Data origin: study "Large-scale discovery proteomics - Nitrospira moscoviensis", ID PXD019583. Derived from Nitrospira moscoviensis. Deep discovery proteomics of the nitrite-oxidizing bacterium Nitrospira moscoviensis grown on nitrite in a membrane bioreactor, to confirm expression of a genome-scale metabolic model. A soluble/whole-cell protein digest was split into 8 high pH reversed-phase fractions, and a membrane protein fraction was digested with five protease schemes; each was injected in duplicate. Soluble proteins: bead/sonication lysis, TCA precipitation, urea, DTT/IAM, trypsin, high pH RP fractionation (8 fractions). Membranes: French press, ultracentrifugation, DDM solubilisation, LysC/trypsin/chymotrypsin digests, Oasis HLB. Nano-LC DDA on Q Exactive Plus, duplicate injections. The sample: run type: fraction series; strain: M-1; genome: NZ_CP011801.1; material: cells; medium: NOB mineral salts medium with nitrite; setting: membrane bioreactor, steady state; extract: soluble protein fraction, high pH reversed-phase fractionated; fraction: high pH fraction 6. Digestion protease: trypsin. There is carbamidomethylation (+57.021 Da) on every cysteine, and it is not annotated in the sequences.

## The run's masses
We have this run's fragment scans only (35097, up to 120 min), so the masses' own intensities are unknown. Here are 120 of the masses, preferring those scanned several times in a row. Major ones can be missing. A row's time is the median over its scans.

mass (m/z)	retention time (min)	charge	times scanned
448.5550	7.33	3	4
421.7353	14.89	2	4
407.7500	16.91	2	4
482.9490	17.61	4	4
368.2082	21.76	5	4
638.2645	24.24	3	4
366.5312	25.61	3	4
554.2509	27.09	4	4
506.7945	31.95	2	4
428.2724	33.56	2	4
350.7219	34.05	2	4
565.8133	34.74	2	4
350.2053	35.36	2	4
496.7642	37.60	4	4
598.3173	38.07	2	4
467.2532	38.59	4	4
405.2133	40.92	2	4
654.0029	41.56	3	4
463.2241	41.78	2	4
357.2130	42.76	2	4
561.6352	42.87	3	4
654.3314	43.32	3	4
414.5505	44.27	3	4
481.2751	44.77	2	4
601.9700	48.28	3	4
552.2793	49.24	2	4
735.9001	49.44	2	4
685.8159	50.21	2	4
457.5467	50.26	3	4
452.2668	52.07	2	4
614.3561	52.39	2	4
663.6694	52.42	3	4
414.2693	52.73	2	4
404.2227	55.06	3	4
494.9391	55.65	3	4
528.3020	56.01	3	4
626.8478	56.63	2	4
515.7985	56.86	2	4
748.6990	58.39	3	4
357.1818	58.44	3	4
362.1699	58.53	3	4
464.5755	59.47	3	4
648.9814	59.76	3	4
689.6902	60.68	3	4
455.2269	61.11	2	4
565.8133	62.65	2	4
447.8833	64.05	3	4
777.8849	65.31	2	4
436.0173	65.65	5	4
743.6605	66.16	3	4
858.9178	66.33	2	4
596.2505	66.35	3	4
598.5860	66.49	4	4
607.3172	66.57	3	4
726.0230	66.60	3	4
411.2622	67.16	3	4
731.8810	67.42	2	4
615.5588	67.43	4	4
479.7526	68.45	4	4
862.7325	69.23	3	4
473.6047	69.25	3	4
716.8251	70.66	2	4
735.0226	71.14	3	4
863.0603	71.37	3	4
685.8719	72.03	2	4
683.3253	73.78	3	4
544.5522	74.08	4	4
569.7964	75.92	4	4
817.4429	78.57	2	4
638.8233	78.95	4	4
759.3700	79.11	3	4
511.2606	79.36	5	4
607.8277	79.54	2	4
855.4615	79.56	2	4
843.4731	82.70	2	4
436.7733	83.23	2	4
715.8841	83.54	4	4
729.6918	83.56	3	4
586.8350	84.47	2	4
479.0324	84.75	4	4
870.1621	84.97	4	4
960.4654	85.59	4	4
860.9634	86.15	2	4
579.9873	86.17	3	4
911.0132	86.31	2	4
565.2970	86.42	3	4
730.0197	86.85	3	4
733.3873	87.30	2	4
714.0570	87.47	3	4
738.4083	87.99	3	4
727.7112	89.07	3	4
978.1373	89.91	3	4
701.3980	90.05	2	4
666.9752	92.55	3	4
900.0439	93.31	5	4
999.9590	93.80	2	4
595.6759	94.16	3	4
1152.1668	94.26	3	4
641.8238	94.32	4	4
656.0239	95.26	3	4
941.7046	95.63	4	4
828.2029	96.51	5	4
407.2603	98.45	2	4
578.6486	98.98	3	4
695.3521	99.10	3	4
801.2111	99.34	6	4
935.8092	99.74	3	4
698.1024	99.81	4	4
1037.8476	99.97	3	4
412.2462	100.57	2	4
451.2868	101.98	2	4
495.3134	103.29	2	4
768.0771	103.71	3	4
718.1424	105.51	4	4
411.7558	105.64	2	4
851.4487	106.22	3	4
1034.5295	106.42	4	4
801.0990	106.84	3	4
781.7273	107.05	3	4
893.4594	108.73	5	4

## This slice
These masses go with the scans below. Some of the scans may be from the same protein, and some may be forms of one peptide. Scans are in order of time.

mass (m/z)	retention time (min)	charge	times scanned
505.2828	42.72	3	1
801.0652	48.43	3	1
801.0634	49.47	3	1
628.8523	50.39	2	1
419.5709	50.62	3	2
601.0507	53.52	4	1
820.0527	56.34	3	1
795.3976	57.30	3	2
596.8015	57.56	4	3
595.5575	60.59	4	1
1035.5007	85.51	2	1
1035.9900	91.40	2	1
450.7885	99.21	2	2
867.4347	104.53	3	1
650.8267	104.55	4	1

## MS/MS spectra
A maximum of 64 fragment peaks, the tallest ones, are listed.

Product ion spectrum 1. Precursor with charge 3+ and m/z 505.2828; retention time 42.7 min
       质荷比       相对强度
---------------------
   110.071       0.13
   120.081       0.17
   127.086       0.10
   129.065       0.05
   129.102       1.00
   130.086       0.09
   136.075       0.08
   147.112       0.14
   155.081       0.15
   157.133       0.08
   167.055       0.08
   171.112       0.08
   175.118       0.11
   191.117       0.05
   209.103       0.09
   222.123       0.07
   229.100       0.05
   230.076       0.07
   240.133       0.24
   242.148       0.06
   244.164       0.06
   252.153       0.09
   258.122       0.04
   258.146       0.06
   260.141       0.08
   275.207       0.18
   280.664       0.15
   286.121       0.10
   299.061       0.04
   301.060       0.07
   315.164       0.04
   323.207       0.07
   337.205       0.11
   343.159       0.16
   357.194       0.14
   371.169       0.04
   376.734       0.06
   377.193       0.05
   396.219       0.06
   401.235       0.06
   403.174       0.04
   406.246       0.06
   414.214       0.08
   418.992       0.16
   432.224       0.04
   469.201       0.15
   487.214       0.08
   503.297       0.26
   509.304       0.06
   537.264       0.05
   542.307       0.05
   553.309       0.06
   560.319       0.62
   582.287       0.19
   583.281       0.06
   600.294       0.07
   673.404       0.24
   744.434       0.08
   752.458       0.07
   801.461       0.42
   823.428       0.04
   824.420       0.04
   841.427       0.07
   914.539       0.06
ID: EKNDLLGALGPMKK
Conf.: 99%
Competing matches: none
Source protein: Hemoglobin-like protein HbN (Modular protein) (Modular protein) (NITMOv2_4131, A0A0K2GHS1) (or a close relative)
Assigned peaks: 129.10 = y1-H2O, 560.32 = y5, 801.46 = y8, 503.30 = y4, 240.13 = b2-H2O, 673.40 = y6, 582.29 = b5-H2O, 275.21 = y2, 343.16 = internal NDL, 469.20 = b4-H2O, 280.66 = y5^2+, 155.08 = internal GP, 147.11 = y1, 357.19 = b6^2+, 337.21 = y6^2+, 127.09 = internal GP-CO, 286.12 = internal GPM, 130.09 = y1-NH3, 252.15 = y4^2+, 414.21 = internal GPMK, 171.11 = internal LG, 260.14 = internal MK, 487.21 = b4, 744.43 = y7, 230.08 = internal ND, 600.29 = b5, 841.43 = b8, 401.24 = y8^2+, 914.54 = y9, 242.15 = internal LGA, 406.25 = y3, 258.15 = b2, 229.10 = internal PM, 129.07 = internal GA, 377.19 = b7-NH3^2+, 823.43 = b8-H2O, 824.42 = b8-NH3

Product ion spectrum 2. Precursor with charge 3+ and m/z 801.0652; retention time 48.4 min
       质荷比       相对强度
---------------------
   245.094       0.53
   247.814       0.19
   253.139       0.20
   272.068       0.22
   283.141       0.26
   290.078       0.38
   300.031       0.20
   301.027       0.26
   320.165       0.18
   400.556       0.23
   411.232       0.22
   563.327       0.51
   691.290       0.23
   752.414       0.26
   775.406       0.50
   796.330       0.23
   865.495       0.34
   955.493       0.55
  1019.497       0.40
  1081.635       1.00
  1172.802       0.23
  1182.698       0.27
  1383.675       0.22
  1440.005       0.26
ID: ECVQPGQKPMLIPM(ox)PDYRPK isolated at M+1
Conf.: 60%
Competing matches: none of these [40%]
Source protein: Pyruvate:ferredoxin oxidoreductase delta subunit (PorD) (porD, A0A0K2G8I3), if the peptide is right
Assigned peaks: 563.33 = y4, 775.41 = y6, 1019.50 = y8, 290.08 = b2, 283.14 = internal QPG, 272.07 = b2-H2O, 411.23 = internal PGQK

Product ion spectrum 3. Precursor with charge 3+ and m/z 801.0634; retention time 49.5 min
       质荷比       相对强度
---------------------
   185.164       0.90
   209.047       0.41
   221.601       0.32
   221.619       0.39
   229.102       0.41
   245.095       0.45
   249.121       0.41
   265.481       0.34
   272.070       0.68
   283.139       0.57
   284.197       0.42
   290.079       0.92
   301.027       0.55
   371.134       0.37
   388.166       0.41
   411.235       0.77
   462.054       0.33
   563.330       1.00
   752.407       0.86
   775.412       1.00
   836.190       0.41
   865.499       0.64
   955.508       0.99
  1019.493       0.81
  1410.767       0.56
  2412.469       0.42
ID: ECVQPGQKPMLIPM(ox)PDYRPK isolated at M+1
Conf.: 55%
Competing matches: none of these [45%]
Source protein: Pyruvate:ferredoxin oxidoreductase delta subunit (PorD) (porD, A0A0K2G8I3), if the peptide is right
Assigned peaks: 775.41 = y6, 563.33 = y4, 290.08 = b2, 1019.49 = y8, 411.24 = internal PGQK, 272.07 = b2-H2O, 283.14 = internal QPG, 388.17 = internal CVQ, 371.13 = b3-H2O

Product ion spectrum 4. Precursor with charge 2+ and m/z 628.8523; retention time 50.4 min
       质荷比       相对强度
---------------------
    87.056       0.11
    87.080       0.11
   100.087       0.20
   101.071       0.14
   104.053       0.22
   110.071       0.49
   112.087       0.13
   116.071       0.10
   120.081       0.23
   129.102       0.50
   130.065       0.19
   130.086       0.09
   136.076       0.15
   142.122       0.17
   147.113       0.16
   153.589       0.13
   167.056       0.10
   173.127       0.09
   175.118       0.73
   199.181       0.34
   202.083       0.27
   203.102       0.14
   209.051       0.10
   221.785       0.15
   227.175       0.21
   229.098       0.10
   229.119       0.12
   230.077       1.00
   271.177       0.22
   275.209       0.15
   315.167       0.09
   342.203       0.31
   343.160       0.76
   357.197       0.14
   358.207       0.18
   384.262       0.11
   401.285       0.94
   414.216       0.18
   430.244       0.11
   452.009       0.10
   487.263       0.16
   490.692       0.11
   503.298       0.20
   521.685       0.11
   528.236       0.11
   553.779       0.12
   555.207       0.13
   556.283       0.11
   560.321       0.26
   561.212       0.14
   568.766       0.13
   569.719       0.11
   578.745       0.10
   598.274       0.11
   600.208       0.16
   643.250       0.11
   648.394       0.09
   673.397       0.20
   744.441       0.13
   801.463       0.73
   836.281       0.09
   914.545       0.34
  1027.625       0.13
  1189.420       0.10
Compared with scan 1, this peptide measures about 257.14 Da lighter. Shared peaks include that scan's y1, y2, y4, y5, y6, y7, y8 and y9. Shifted by that mass: that scan's b4 to 230.08 (b2 here), b5 to 343.16 (b3 here).
ID: NDLLGALGPMKK
Conf.: 99%
Competing matches: none
Source protein: Hemoglobin-like protein HbN (Modular protein) (Modular protein) (NITMOv2_4131, A0A0K2GHS1) (or a close relative)
Assigned peaks: 230.08 = b2, 343.16 = b3, 801.46 = y8, 129.10 = y1-H2O, 914.55 = y9, 342.20 = internal DLL, 202.08 = a2, 560.32 = y5, 104.05 = immonium M, 503.30 = y4, 673.40 = y6, 414.22 = internal GPMK, 147.11 = y1, 275.21 = y2, 1027.63 = y10, 744.44 = y7, 87.06 = a1, 130.09 = y1-NH3, 315.17 = a3

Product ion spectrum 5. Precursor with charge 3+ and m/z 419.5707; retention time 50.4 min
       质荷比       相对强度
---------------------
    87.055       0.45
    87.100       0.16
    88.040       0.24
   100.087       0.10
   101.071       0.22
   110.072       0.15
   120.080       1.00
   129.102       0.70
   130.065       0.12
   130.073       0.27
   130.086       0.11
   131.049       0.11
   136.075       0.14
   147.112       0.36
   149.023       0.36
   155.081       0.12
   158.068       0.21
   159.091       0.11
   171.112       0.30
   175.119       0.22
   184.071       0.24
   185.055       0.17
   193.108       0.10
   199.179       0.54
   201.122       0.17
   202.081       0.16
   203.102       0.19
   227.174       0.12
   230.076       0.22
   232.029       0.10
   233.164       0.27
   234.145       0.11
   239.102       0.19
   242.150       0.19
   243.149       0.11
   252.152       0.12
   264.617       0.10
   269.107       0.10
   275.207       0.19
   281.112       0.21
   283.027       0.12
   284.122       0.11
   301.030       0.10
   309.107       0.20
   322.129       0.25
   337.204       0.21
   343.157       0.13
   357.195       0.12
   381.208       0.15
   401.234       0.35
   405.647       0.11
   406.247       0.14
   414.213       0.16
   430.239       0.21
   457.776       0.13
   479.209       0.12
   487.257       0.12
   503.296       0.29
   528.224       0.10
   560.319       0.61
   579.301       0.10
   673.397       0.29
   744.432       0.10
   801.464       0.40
The same neutral mass as scan 4, at another charge and at about the same time. Recurring here: scan 4's b3, y1, y2, y4, y5, y6, y7 and y8.
ID: NDLLGALGPMKK
Conf.: 99%
Competing matches: none
Source protein: Hemoglobin-like protein HbN (Modular protein) (Modular protein) (NITMOv2_4131, A0A0K2GHS1) (or a close relative)
Assigned peaks: 129.10 = y1-H2O, 560.32 = y5, 87.06 = a1, 801.46 = y8, 147.11 = y1, 401.23 = y8^2+, 503.30 = y4, 673.40 = y6, 88.04 = immonium D, 230.08 = b2, 337.20 = y6^2+, 275.21 = y2, 242.15 = internal LGA, 414.21 = internal GPMK, 202.08 = a2, 406.25 = y3, 343.16 = b3, 457.78 = y9^2+, 357.20 = internal PMK, 252.15 = y4^2+, 130.09 = y1-NH3, 744.43 = y7

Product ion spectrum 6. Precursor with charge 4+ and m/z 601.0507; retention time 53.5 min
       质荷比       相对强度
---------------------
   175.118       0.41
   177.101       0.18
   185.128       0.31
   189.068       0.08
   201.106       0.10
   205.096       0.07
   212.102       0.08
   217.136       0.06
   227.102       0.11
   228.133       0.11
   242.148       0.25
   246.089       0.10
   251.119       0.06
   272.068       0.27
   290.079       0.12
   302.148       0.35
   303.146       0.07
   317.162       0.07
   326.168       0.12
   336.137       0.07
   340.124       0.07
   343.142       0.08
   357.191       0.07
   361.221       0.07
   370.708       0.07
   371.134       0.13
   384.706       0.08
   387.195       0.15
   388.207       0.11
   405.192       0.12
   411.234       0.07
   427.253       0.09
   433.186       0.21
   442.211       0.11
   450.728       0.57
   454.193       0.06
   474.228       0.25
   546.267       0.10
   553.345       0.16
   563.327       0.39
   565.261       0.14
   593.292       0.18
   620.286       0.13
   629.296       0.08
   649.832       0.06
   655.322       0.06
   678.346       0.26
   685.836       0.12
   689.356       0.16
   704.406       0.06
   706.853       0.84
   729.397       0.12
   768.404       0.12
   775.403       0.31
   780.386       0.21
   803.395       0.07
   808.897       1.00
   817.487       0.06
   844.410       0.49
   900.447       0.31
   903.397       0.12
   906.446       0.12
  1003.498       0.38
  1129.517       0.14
ID: ECVQPGQKPM(ox)LIPMPDYRPK isolated at M+1
Conf.: 85%
Competing matches: ECVQP(ox)GQKPMLIPMPDYRPK isolated at M+1 [5%]
The doubt is over which residue is modified.
Source protein: Pyruvate:ferredoxin oxidoreductase delta subunit (PorD) (porD, A0A0K2G8I3)
Assigned peaks for the leading candidate: 563.33 = y4, 1003.50 = y8, 775.40 = y6, 272.07 = b2-H2O, 371.13 = b3-H2O, 290.08 = b2, 906.45 = y7, 388.21 = y6^2+

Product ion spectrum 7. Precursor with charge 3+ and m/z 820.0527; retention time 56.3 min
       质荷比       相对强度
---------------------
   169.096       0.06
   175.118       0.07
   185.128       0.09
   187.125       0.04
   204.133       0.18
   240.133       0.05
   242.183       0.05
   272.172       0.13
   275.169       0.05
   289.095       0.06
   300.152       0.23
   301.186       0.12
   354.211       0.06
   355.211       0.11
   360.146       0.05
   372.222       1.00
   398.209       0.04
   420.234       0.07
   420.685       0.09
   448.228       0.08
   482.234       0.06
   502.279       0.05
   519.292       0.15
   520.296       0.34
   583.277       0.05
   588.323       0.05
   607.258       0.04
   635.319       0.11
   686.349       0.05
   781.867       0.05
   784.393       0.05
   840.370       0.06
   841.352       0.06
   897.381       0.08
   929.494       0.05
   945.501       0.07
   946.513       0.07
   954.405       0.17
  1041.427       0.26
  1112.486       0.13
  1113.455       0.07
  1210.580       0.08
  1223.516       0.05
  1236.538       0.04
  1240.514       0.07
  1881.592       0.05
ID: LKTM(ox)LVDQICQASGGPCTYSGR
Conf.: 99%
Competing matches: none
Source protein: Hemoglobin-like protein HbN (Modular protein) (Modular protein) (NITMOv2_4131, A0A0K2GHS1) (or a close relative)
Assigned peaks: 1041.43 = y10, 954.41 = y9, 1112.49 = y11, 420.69 = y7^2+, 897.38 = y8, 175.12 = y1, 945.50 = b8, 1240.51 = y12, 840.37 = y7, 482.23 = y4, 583.28 = y5, 1223.52 = y12-NH3, 242.18 = b2

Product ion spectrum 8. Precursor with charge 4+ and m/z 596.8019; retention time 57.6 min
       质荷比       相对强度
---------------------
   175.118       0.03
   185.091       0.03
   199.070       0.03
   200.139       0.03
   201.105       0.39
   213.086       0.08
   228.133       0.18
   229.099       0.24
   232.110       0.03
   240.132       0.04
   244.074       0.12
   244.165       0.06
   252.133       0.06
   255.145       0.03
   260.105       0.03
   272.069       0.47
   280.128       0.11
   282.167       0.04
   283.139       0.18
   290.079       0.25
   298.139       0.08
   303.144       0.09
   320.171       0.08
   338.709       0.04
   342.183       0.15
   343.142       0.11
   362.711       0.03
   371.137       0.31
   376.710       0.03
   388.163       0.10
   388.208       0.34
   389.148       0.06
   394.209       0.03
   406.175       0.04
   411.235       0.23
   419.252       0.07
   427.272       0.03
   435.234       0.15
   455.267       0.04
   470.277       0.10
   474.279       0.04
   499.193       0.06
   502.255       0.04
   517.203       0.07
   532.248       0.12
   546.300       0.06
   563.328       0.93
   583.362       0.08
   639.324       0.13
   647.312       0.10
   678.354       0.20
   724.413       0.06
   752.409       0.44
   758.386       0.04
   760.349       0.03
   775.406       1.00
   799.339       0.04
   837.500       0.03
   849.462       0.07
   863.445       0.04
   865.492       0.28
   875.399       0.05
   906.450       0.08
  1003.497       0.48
ID: ECVQPGQKPMLIPMPDYRPK
Conf.: 99%
Competing matches: none
Source protein: Pyruvate:ferredoxin oxidoreductase delta subunit (PorD) (porD, A0A0K2G8I3)
Assigned peaks: 775.41 = y6, 563.33 = y4, 1003.50 = y8, 272.07 = b2-H2O, 201.11 = internal PM-CO, 388.21 = y6^2+, 371.14 = b3-H2O, 290.08 = b2, 229.10 = internal PM, 411.24 = internal PGQK, 678.35 = y5, 283.14 = internal QPG, 228.13 = internal VQ, 342.18 = internal PML, 639.32 = internal PGQKPM, 532.25 = internal PDYR, 470.28 = internal KPML, 388.16 = internal CVQ, 906.45 = y7, 320.17 = internal YR, 213.09 = internal PD, 517.20 = b4, 546.30 = y4-NH3, 389.15 = b3, 244.17 = y2, 499.19 = b4-H2O, 455.27 = internal PMLI, 799.34 = b7, 758.39 = y6-NH3, 502.26 = y8^2+, 282.17 = y4^2+, 200.14 = internal VQ-CO, 232.11 = internal CV-CO, 260.11 = internal CV, 185.09 = internal PD-CO

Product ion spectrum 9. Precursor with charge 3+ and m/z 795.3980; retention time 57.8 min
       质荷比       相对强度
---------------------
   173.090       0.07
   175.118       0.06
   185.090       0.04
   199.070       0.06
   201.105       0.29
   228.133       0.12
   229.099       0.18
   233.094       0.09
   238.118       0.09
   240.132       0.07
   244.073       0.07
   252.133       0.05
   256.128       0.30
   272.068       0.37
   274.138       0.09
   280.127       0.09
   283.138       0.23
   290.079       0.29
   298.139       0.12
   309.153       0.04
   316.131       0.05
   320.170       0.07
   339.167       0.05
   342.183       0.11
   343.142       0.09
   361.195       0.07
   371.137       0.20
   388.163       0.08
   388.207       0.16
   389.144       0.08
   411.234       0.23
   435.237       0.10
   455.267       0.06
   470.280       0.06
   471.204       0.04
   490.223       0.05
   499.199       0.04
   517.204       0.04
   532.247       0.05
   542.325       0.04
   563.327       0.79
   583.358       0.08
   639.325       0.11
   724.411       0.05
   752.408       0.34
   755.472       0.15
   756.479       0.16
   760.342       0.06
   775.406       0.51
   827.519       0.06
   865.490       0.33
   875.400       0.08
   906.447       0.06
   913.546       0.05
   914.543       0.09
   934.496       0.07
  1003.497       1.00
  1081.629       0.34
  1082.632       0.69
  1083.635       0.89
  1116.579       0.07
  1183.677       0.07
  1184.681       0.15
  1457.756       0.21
The same neutral mass as scan 8, in a different charge state and at about the same time. Recurring here: scan 8's b2, b3, b4, y4, y6, y6^2+, y7 and y8.
ID: ECVQPGQKPMLIPMPDYRPK
Conf.: 90%
Competing matches: none
Source protein: Pyruvate:ferredoxin oxidoreductase delta subunit (PorD) (porD, A0A0K2G8I3)
Assigned peaks: 1003.50 = y8, 563.33 = y4, 775.41 = y6, 272.07 = b2-H2O, 290.08 = b2, 411.23 = internal PGQK, 283.14 = internal QPG, 1457.76 = y12, 371.14 = b3-H2O, 388.21 = y6^2+, 342.18 = internal PML, 639.33 = internal PGQKPM, 389.14 = b3, 388.16 = internal CVQ, 1116.58 = y9, 934.50 = y16^2+, 760.34 = internal PMPDYR, 906.45 = y7, 470.28 = internal KPML, 455.27 = internal PMLI, 532.25 = internal PDYR, 517.20 = b4, 499.20 = b4-H2O
Apparently also in the isolation window: ATTMTPASAPIGTLVR/2 at m/z 793.93, with 173.09 = b2, 175.12 = y1, 274.14 = b3, 755.47 = y7, 913.55 = y9, 1081.63 = y11

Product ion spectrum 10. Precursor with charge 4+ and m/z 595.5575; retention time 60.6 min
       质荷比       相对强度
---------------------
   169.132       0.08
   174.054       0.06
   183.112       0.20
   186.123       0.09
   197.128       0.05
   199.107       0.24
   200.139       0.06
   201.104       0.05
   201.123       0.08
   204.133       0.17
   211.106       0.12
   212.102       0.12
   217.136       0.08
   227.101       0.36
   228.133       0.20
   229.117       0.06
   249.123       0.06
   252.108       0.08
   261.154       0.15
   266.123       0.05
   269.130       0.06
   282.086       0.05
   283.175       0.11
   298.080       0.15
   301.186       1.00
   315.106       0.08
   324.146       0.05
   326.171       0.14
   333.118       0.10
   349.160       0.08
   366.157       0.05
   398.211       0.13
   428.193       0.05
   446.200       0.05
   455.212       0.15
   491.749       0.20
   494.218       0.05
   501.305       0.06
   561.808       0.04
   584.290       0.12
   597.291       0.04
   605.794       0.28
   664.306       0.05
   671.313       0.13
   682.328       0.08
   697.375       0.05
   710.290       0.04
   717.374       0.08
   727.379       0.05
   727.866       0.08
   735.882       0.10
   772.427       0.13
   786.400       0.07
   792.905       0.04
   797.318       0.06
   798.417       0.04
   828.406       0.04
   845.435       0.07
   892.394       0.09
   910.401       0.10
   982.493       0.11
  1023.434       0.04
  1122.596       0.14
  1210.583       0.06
ID: INPEVEINPNHPNLTIWHNK
Conf.: 99%
Competing matches: none
Source protein: Pyruvate:ferredoxin oxidoreductase delta subunit (PorD) (porD, A0A0K2G8I3)
Assigned peaks: 228.13 = b2, 261.15 = y2, 455.21 = internal PEVE, 1122.60 = y9, 326.17 = internal PEV, 398.21 = y3, 584.29 = y4, 211.11 = b2-NH3, 982.49 = b17-H2O^2+, 735.88 = y12^2+, 349.16 = internal PNH, 682.33 = b6, 200.14 = a2, 697.38 = y5, 727.38 = y12-NH3^2+, 792.91 = y13^2+, 798.42 = y6, 561.81 = y9^2+

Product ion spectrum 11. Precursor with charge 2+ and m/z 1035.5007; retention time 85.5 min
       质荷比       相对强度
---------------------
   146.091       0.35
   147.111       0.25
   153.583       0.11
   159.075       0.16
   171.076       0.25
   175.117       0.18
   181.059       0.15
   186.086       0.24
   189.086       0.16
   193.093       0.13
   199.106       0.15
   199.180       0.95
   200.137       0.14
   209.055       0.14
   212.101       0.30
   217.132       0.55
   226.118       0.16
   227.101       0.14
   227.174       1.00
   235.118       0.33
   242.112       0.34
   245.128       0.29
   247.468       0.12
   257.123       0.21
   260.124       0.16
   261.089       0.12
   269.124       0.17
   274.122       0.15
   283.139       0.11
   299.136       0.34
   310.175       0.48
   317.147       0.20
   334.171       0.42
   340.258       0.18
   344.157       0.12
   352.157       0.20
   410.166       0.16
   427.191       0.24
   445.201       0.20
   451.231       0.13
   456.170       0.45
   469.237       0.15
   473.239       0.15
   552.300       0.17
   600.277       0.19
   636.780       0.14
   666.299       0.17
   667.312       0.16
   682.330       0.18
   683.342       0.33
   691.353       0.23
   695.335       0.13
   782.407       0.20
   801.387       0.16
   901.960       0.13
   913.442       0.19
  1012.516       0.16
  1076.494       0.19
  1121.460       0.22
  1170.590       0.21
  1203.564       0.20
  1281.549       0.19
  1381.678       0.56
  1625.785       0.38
ID: TSAGQPFPNGTVMVMEIYK
Conf.: 99%
Competing matches: none
Source protein: Hemoglobin-like protein HbN (Modular protein) (Modular protein) (NITMOv2_4131, A0A0K2GHS1) (or a close relative)
Assigned peaks: 1381.68 = y12, 310.18 = y2, 1625.79 = y14, 242.11 = b3-H2O, 299.14 = b4-H2O, 683.34 = y5, 147.11 = y1, 171.08 = b2-H2O, 427.19 = b5-H2O, 691.35 = y12^2+, 257.12 = internal AGQ, 1170.59 = y10, 782.41 = y6, 445.20 = b5, 317.15 = b4, 913.44 = y7, 600.28 = internal PNGTVM, 682.33 = y12-H2O^2+, 269.12 = internal PNG, 552.30 = y4, 189.09 = b2, 260.12 = b3, 1012.52 = y8, 473.24 = internal VMEI, 469.24 = internal PNGTV, 344.16 = internal SAGQ, 283.14 = internal GQP

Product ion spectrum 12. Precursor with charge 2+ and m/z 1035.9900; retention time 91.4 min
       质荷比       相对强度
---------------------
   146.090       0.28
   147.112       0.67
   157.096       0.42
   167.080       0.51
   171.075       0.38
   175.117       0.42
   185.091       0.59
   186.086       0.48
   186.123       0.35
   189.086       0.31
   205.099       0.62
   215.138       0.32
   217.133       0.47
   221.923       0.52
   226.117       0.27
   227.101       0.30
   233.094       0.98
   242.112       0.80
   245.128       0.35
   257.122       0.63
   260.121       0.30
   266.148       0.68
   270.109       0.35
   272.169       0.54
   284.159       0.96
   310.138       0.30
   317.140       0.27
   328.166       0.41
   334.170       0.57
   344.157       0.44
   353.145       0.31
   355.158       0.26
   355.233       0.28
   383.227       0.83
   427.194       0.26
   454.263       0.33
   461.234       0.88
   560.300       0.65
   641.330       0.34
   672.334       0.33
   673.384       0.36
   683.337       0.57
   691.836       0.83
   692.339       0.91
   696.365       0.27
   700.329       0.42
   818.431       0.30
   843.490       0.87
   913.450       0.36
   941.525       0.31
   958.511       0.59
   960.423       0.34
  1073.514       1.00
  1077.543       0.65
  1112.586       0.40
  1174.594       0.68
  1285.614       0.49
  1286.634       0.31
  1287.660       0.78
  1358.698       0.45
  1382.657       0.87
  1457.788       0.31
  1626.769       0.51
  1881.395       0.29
Compared with scan 11, this peptide measures about 0.98 Da heavier. The peaks in common include that scan's b2, b3, b4, y1, y5 and y7. Moved by the same mass, divided by the ion's charge: that scan's y12 to 1382.66, y12^2+ to 691.84, y14 to 1626.77.
ID: TSAGQPFPN(deam)GTVMVMEIYK
Conf.: 90%
Competing matches: none
Source protein: Hemoglobin-like protein HbN (Modular protein) (Modular protein) (NITMOv2_4131, A0A0K2GHS1) (or a close relative)
Assigned peaks: 692.34 = y12^2+ isotope, 1382.66 = y12, 691.84 = y12^2+, 242.11 = b3-H2O, 147.11 = y1, 257.12 = internal AGQ, 683.34 = y5, 1626.77 = y14, 1285.61 = y11, 344.16 = internal SAGQ, 171.08 = b2-H2O, 913.45 = y7, 270.11 = internal PN(deam)G, 189.09 = b2, 260.12 = b3, 317.14 = b4, 427.19 = b5-H2O

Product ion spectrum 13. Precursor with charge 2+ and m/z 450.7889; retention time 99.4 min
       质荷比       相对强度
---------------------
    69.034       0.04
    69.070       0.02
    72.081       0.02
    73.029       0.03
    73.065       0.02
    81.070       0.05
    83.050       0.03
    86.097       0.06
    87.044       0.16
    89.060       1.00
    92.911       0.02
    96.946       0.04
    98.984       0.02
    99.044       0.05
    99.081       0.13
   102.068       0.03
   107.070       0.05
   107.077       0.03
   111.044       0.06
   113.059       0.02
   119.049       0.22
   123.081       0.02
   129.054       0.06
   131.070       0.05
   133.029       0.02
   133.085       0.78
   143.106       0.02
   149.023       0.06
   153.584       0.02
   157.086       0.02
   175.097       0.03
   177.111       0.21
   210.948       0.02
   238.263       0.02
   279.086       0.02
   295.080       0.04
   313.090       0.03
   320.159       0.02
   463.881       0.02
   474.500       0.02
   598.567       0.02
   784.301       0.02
ID: unknown

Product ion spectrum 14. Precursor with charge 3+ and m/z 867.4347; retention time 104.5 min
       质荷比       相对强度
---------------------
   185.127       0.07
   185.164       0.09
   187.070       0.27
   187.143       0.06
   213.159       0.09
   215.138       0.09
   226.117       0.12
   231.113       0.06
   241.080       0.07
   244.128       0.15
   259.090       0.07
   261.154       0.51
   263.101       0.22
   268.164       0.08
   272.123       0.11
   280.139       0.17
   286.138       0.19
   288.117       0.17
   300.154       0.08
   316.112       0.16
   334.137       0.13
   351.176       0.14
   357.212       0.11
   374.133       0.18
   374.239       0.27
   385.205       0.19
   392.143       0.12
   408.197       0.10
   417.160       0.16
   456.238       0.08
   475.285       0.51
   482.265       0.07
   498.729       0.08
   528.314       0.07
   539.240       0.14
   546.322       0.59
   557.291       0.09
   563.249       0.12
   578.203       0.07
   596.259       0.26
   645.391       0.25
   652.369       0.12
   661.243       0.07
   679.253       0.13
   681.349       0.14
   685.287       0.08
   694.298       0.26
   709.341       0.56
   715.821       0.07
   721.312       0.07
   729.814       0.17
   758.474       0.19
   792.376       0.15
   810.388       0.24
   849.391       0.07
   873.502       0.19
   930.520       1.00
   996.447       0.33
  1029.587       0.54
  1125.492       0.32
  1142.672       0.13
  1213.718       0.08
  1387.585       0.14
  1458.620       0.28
ID: AAHAGMGITGEEFDALVGDLVATLNK
Conf.: 99%
Competing matches: none
Source protein: Hemoglobin-like protein HbN (Modular protein) (Modular protein) (NITMOv2_4131, A0A0K2GHS1) (or a close relative)
Assigned peaks: 930.52 = y9, 546.32 = y5, 709.34 = b8, 1029.59 = y10, 475.29 = y4, 261.15 = y2, 996.45 = b11, 1125.49 = b12, 1458.62 = b15, 374.24 = y3, 187.07 = internal GE, 596.26 = b7, 694.30 = b14^2+, 645.39 = y6, 810.39 = b9, 263.10 = internal FD, 873.50 = y8, 385.21 = internal LVGD, 758.47 = y7, 286.14 = internal GDL, 374.13 = internal EFD-H2O, 288.12 = internal TGE, 729.81 = b15^2+, 280.14 = b3, 316.11 = internal GEE, 417.16 = internal TGEE, 792.38 = b9-H2O, 244.13 = y2-NH3, 351.18 = b4, 1387.59 = b14, 681.35 = a8, 539.24 = b6, 1142.67 = y11, 334.14 = internal FDA, 563.25 = b12^2+, 392.14 = internal EFD, 272.12 = internal VGD, 357.21 = y3-NH3, 408.20 = b5, 213.16 = internal LV, 185.16 = internal LV-CO, 215.14 = internal IT, 685.29 = b14-H2O^2+, 498.73 = b11^2+, 1213.72 = y12, 300.15 = internal DAL, 185.13 = internal AL, 528.31 = y5-H2O, 241.08 = internal EE-H2O, 259.09 = internal EE, 849.39 = b10-H2O, 187.14 = internal IT-CO

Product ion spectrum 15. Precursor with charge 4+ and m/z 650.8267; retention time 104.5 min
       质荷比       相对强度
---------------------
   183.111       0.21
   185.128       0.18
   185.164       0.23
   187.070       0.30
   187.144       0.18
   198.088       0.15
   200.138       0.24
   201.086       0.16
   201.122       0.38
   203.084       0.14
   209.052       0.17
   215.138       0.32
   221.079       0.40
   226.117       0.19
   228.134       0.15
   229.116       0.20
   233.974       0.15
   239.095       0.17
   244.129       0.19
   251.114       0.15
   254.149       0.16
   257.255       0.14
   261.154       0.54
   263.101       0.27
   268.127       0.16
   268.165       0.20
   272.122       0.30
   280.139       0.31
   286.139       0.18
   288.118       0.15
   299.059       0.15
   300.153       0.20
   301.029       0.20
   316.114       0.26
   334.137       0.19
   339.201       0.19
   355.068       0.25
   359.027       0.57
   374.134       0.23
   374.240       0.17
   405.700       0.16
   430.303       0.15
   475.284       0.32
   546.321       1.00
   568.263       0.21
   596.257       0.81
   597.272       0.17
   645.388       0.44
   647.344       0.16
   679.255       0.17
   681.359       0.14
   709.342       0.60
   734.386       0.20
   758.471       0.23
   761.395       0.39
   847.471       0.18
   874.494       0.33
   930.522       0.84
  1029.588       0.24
Same neutral mass as scan 14, at another charge and at about the same time. The peaks in common include scan 14's y2, y3, y4, y5, y6, y7, y9 and y10.
ID: AAHAGMGITGEEFDALVGDLVATLNK
Conf.: 90%
Competing matches: none
Source protein: Hemoglobin-like protein HbN (Modular protein) (Modular protein) (NITMOv2_4131, A0A0K2GHS1) (or a close relative)
Assigned peaks: 546.32 = y5, 930.52 = y9, 596.26 = b7, 709.34 = b8, 261.15 = y2, 645.39 = y6, 475.28 = y4, 280.14 = b3, 272.12 = internal VGD, 316.11 = internal GEE, 1029.59 = y10, 758.47 = y7, 568.26 = a7, 300.15 = internal DAL, 244.13 = y2-NH3, 334.14 = internal FDA, 286.14 = internal GDL, 374.24 = y3, 405.70 = b9^2+, 288.12 = internal TGE

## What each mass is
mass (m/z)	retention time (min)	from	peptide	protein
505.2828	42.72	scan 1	EKNDLLGALGPMKK	Hemoglobin-like protein HbN (Modular protein) (Modular protein) (A0A0K2GHS1) (or a close relative)
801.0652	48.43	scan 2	ECVQPGQKPMLIPM(ox)PDYRPK isolated at M+1 (uncertain)	porD, if the peptide is right
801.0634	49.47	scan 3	ECVQPGQKPMLIPM(ox)PDYRPK isolated at M+1 (uncertain)	porD, if the peptide is right
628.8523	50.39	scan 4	NDLLGALGPMKK	Hemoglobin-like protein HbN (Modular protein) (Modular protein) (A0A0K2GHS1) (or a close relative)
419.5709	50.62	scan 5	NDLLGALGPMKK	Hemoglobin-like protein HbN (Modular protein) (Modular protein) (A0A0K2GHS1) (or a close relative)
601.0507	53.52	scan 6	ECVQPGQKPM(ox)LIPMPDYRPK isolated at M+1 (site uncertain)	porD
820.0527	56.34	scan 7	LKTM(ox)LVDQICQASGGPCTYSGR	Hemoglobin-like protein HbN (Modular protein) (Modular protein) (A0A0K2GHS1) (or a close relative)
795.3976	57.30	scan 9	ECVQPGQKPMLIPMPDYRPK	porD
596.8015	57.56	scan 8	ECVQPGQKPMLIPMPDYRPK	porD
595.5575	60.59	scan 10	INPEVEINPNHPNLTIWHNK	porD
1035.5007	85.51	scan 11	TSAGQPFPNGTVMVMEIYK	Hemoglobin-like protein HbN (Modular protein) (Modular protein) (A0A0K2GHS1) (or a close relative)
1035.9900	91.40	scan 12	TSAGQPFPN(deam)GTVMVMEIYK	Hemoglobin-like protein HbN (Modular protein) (Modular protein) (A0A0K2GHS1) (or a close relative)
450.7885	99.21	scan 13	unknown	-
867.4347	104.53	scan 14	AAHAGMGITGEEFDALVGDLVATLNK	Hemoglobin-like protein HbN (Modular protein) (Modular protein) (A0A0K2GHS1) (or a close relative)
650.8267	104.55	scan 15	AAHAGMGITGEEFDALVGDLVATLNK	Hemoglobin-like protein HbN (Modular protein) (Modular protein) (A0A0K2GHS1) (or a close relative)

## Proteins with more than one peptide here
- Scans 1, 4, 5, 7, 11, 12, 14 and 15: 5 peptides of Hemoglobin-like protein HbN (Modular protein) (Modular protein) (NITMOv2_4131, A0A0K2GHS1). These scans cover residues 76-97, 101-126, 133-146 and 197-215 of its 306 residues.
- Scans 6, 8, 9 and 10: 2 peptides of Pyruvate:ferredoxin oxidoreductase delta subunit (PorD) (porD, A0A0K2G8I3). These scans cover residues 89-108 and 112-131 of its 210 residues. Scans 2 and 3 may belong here too.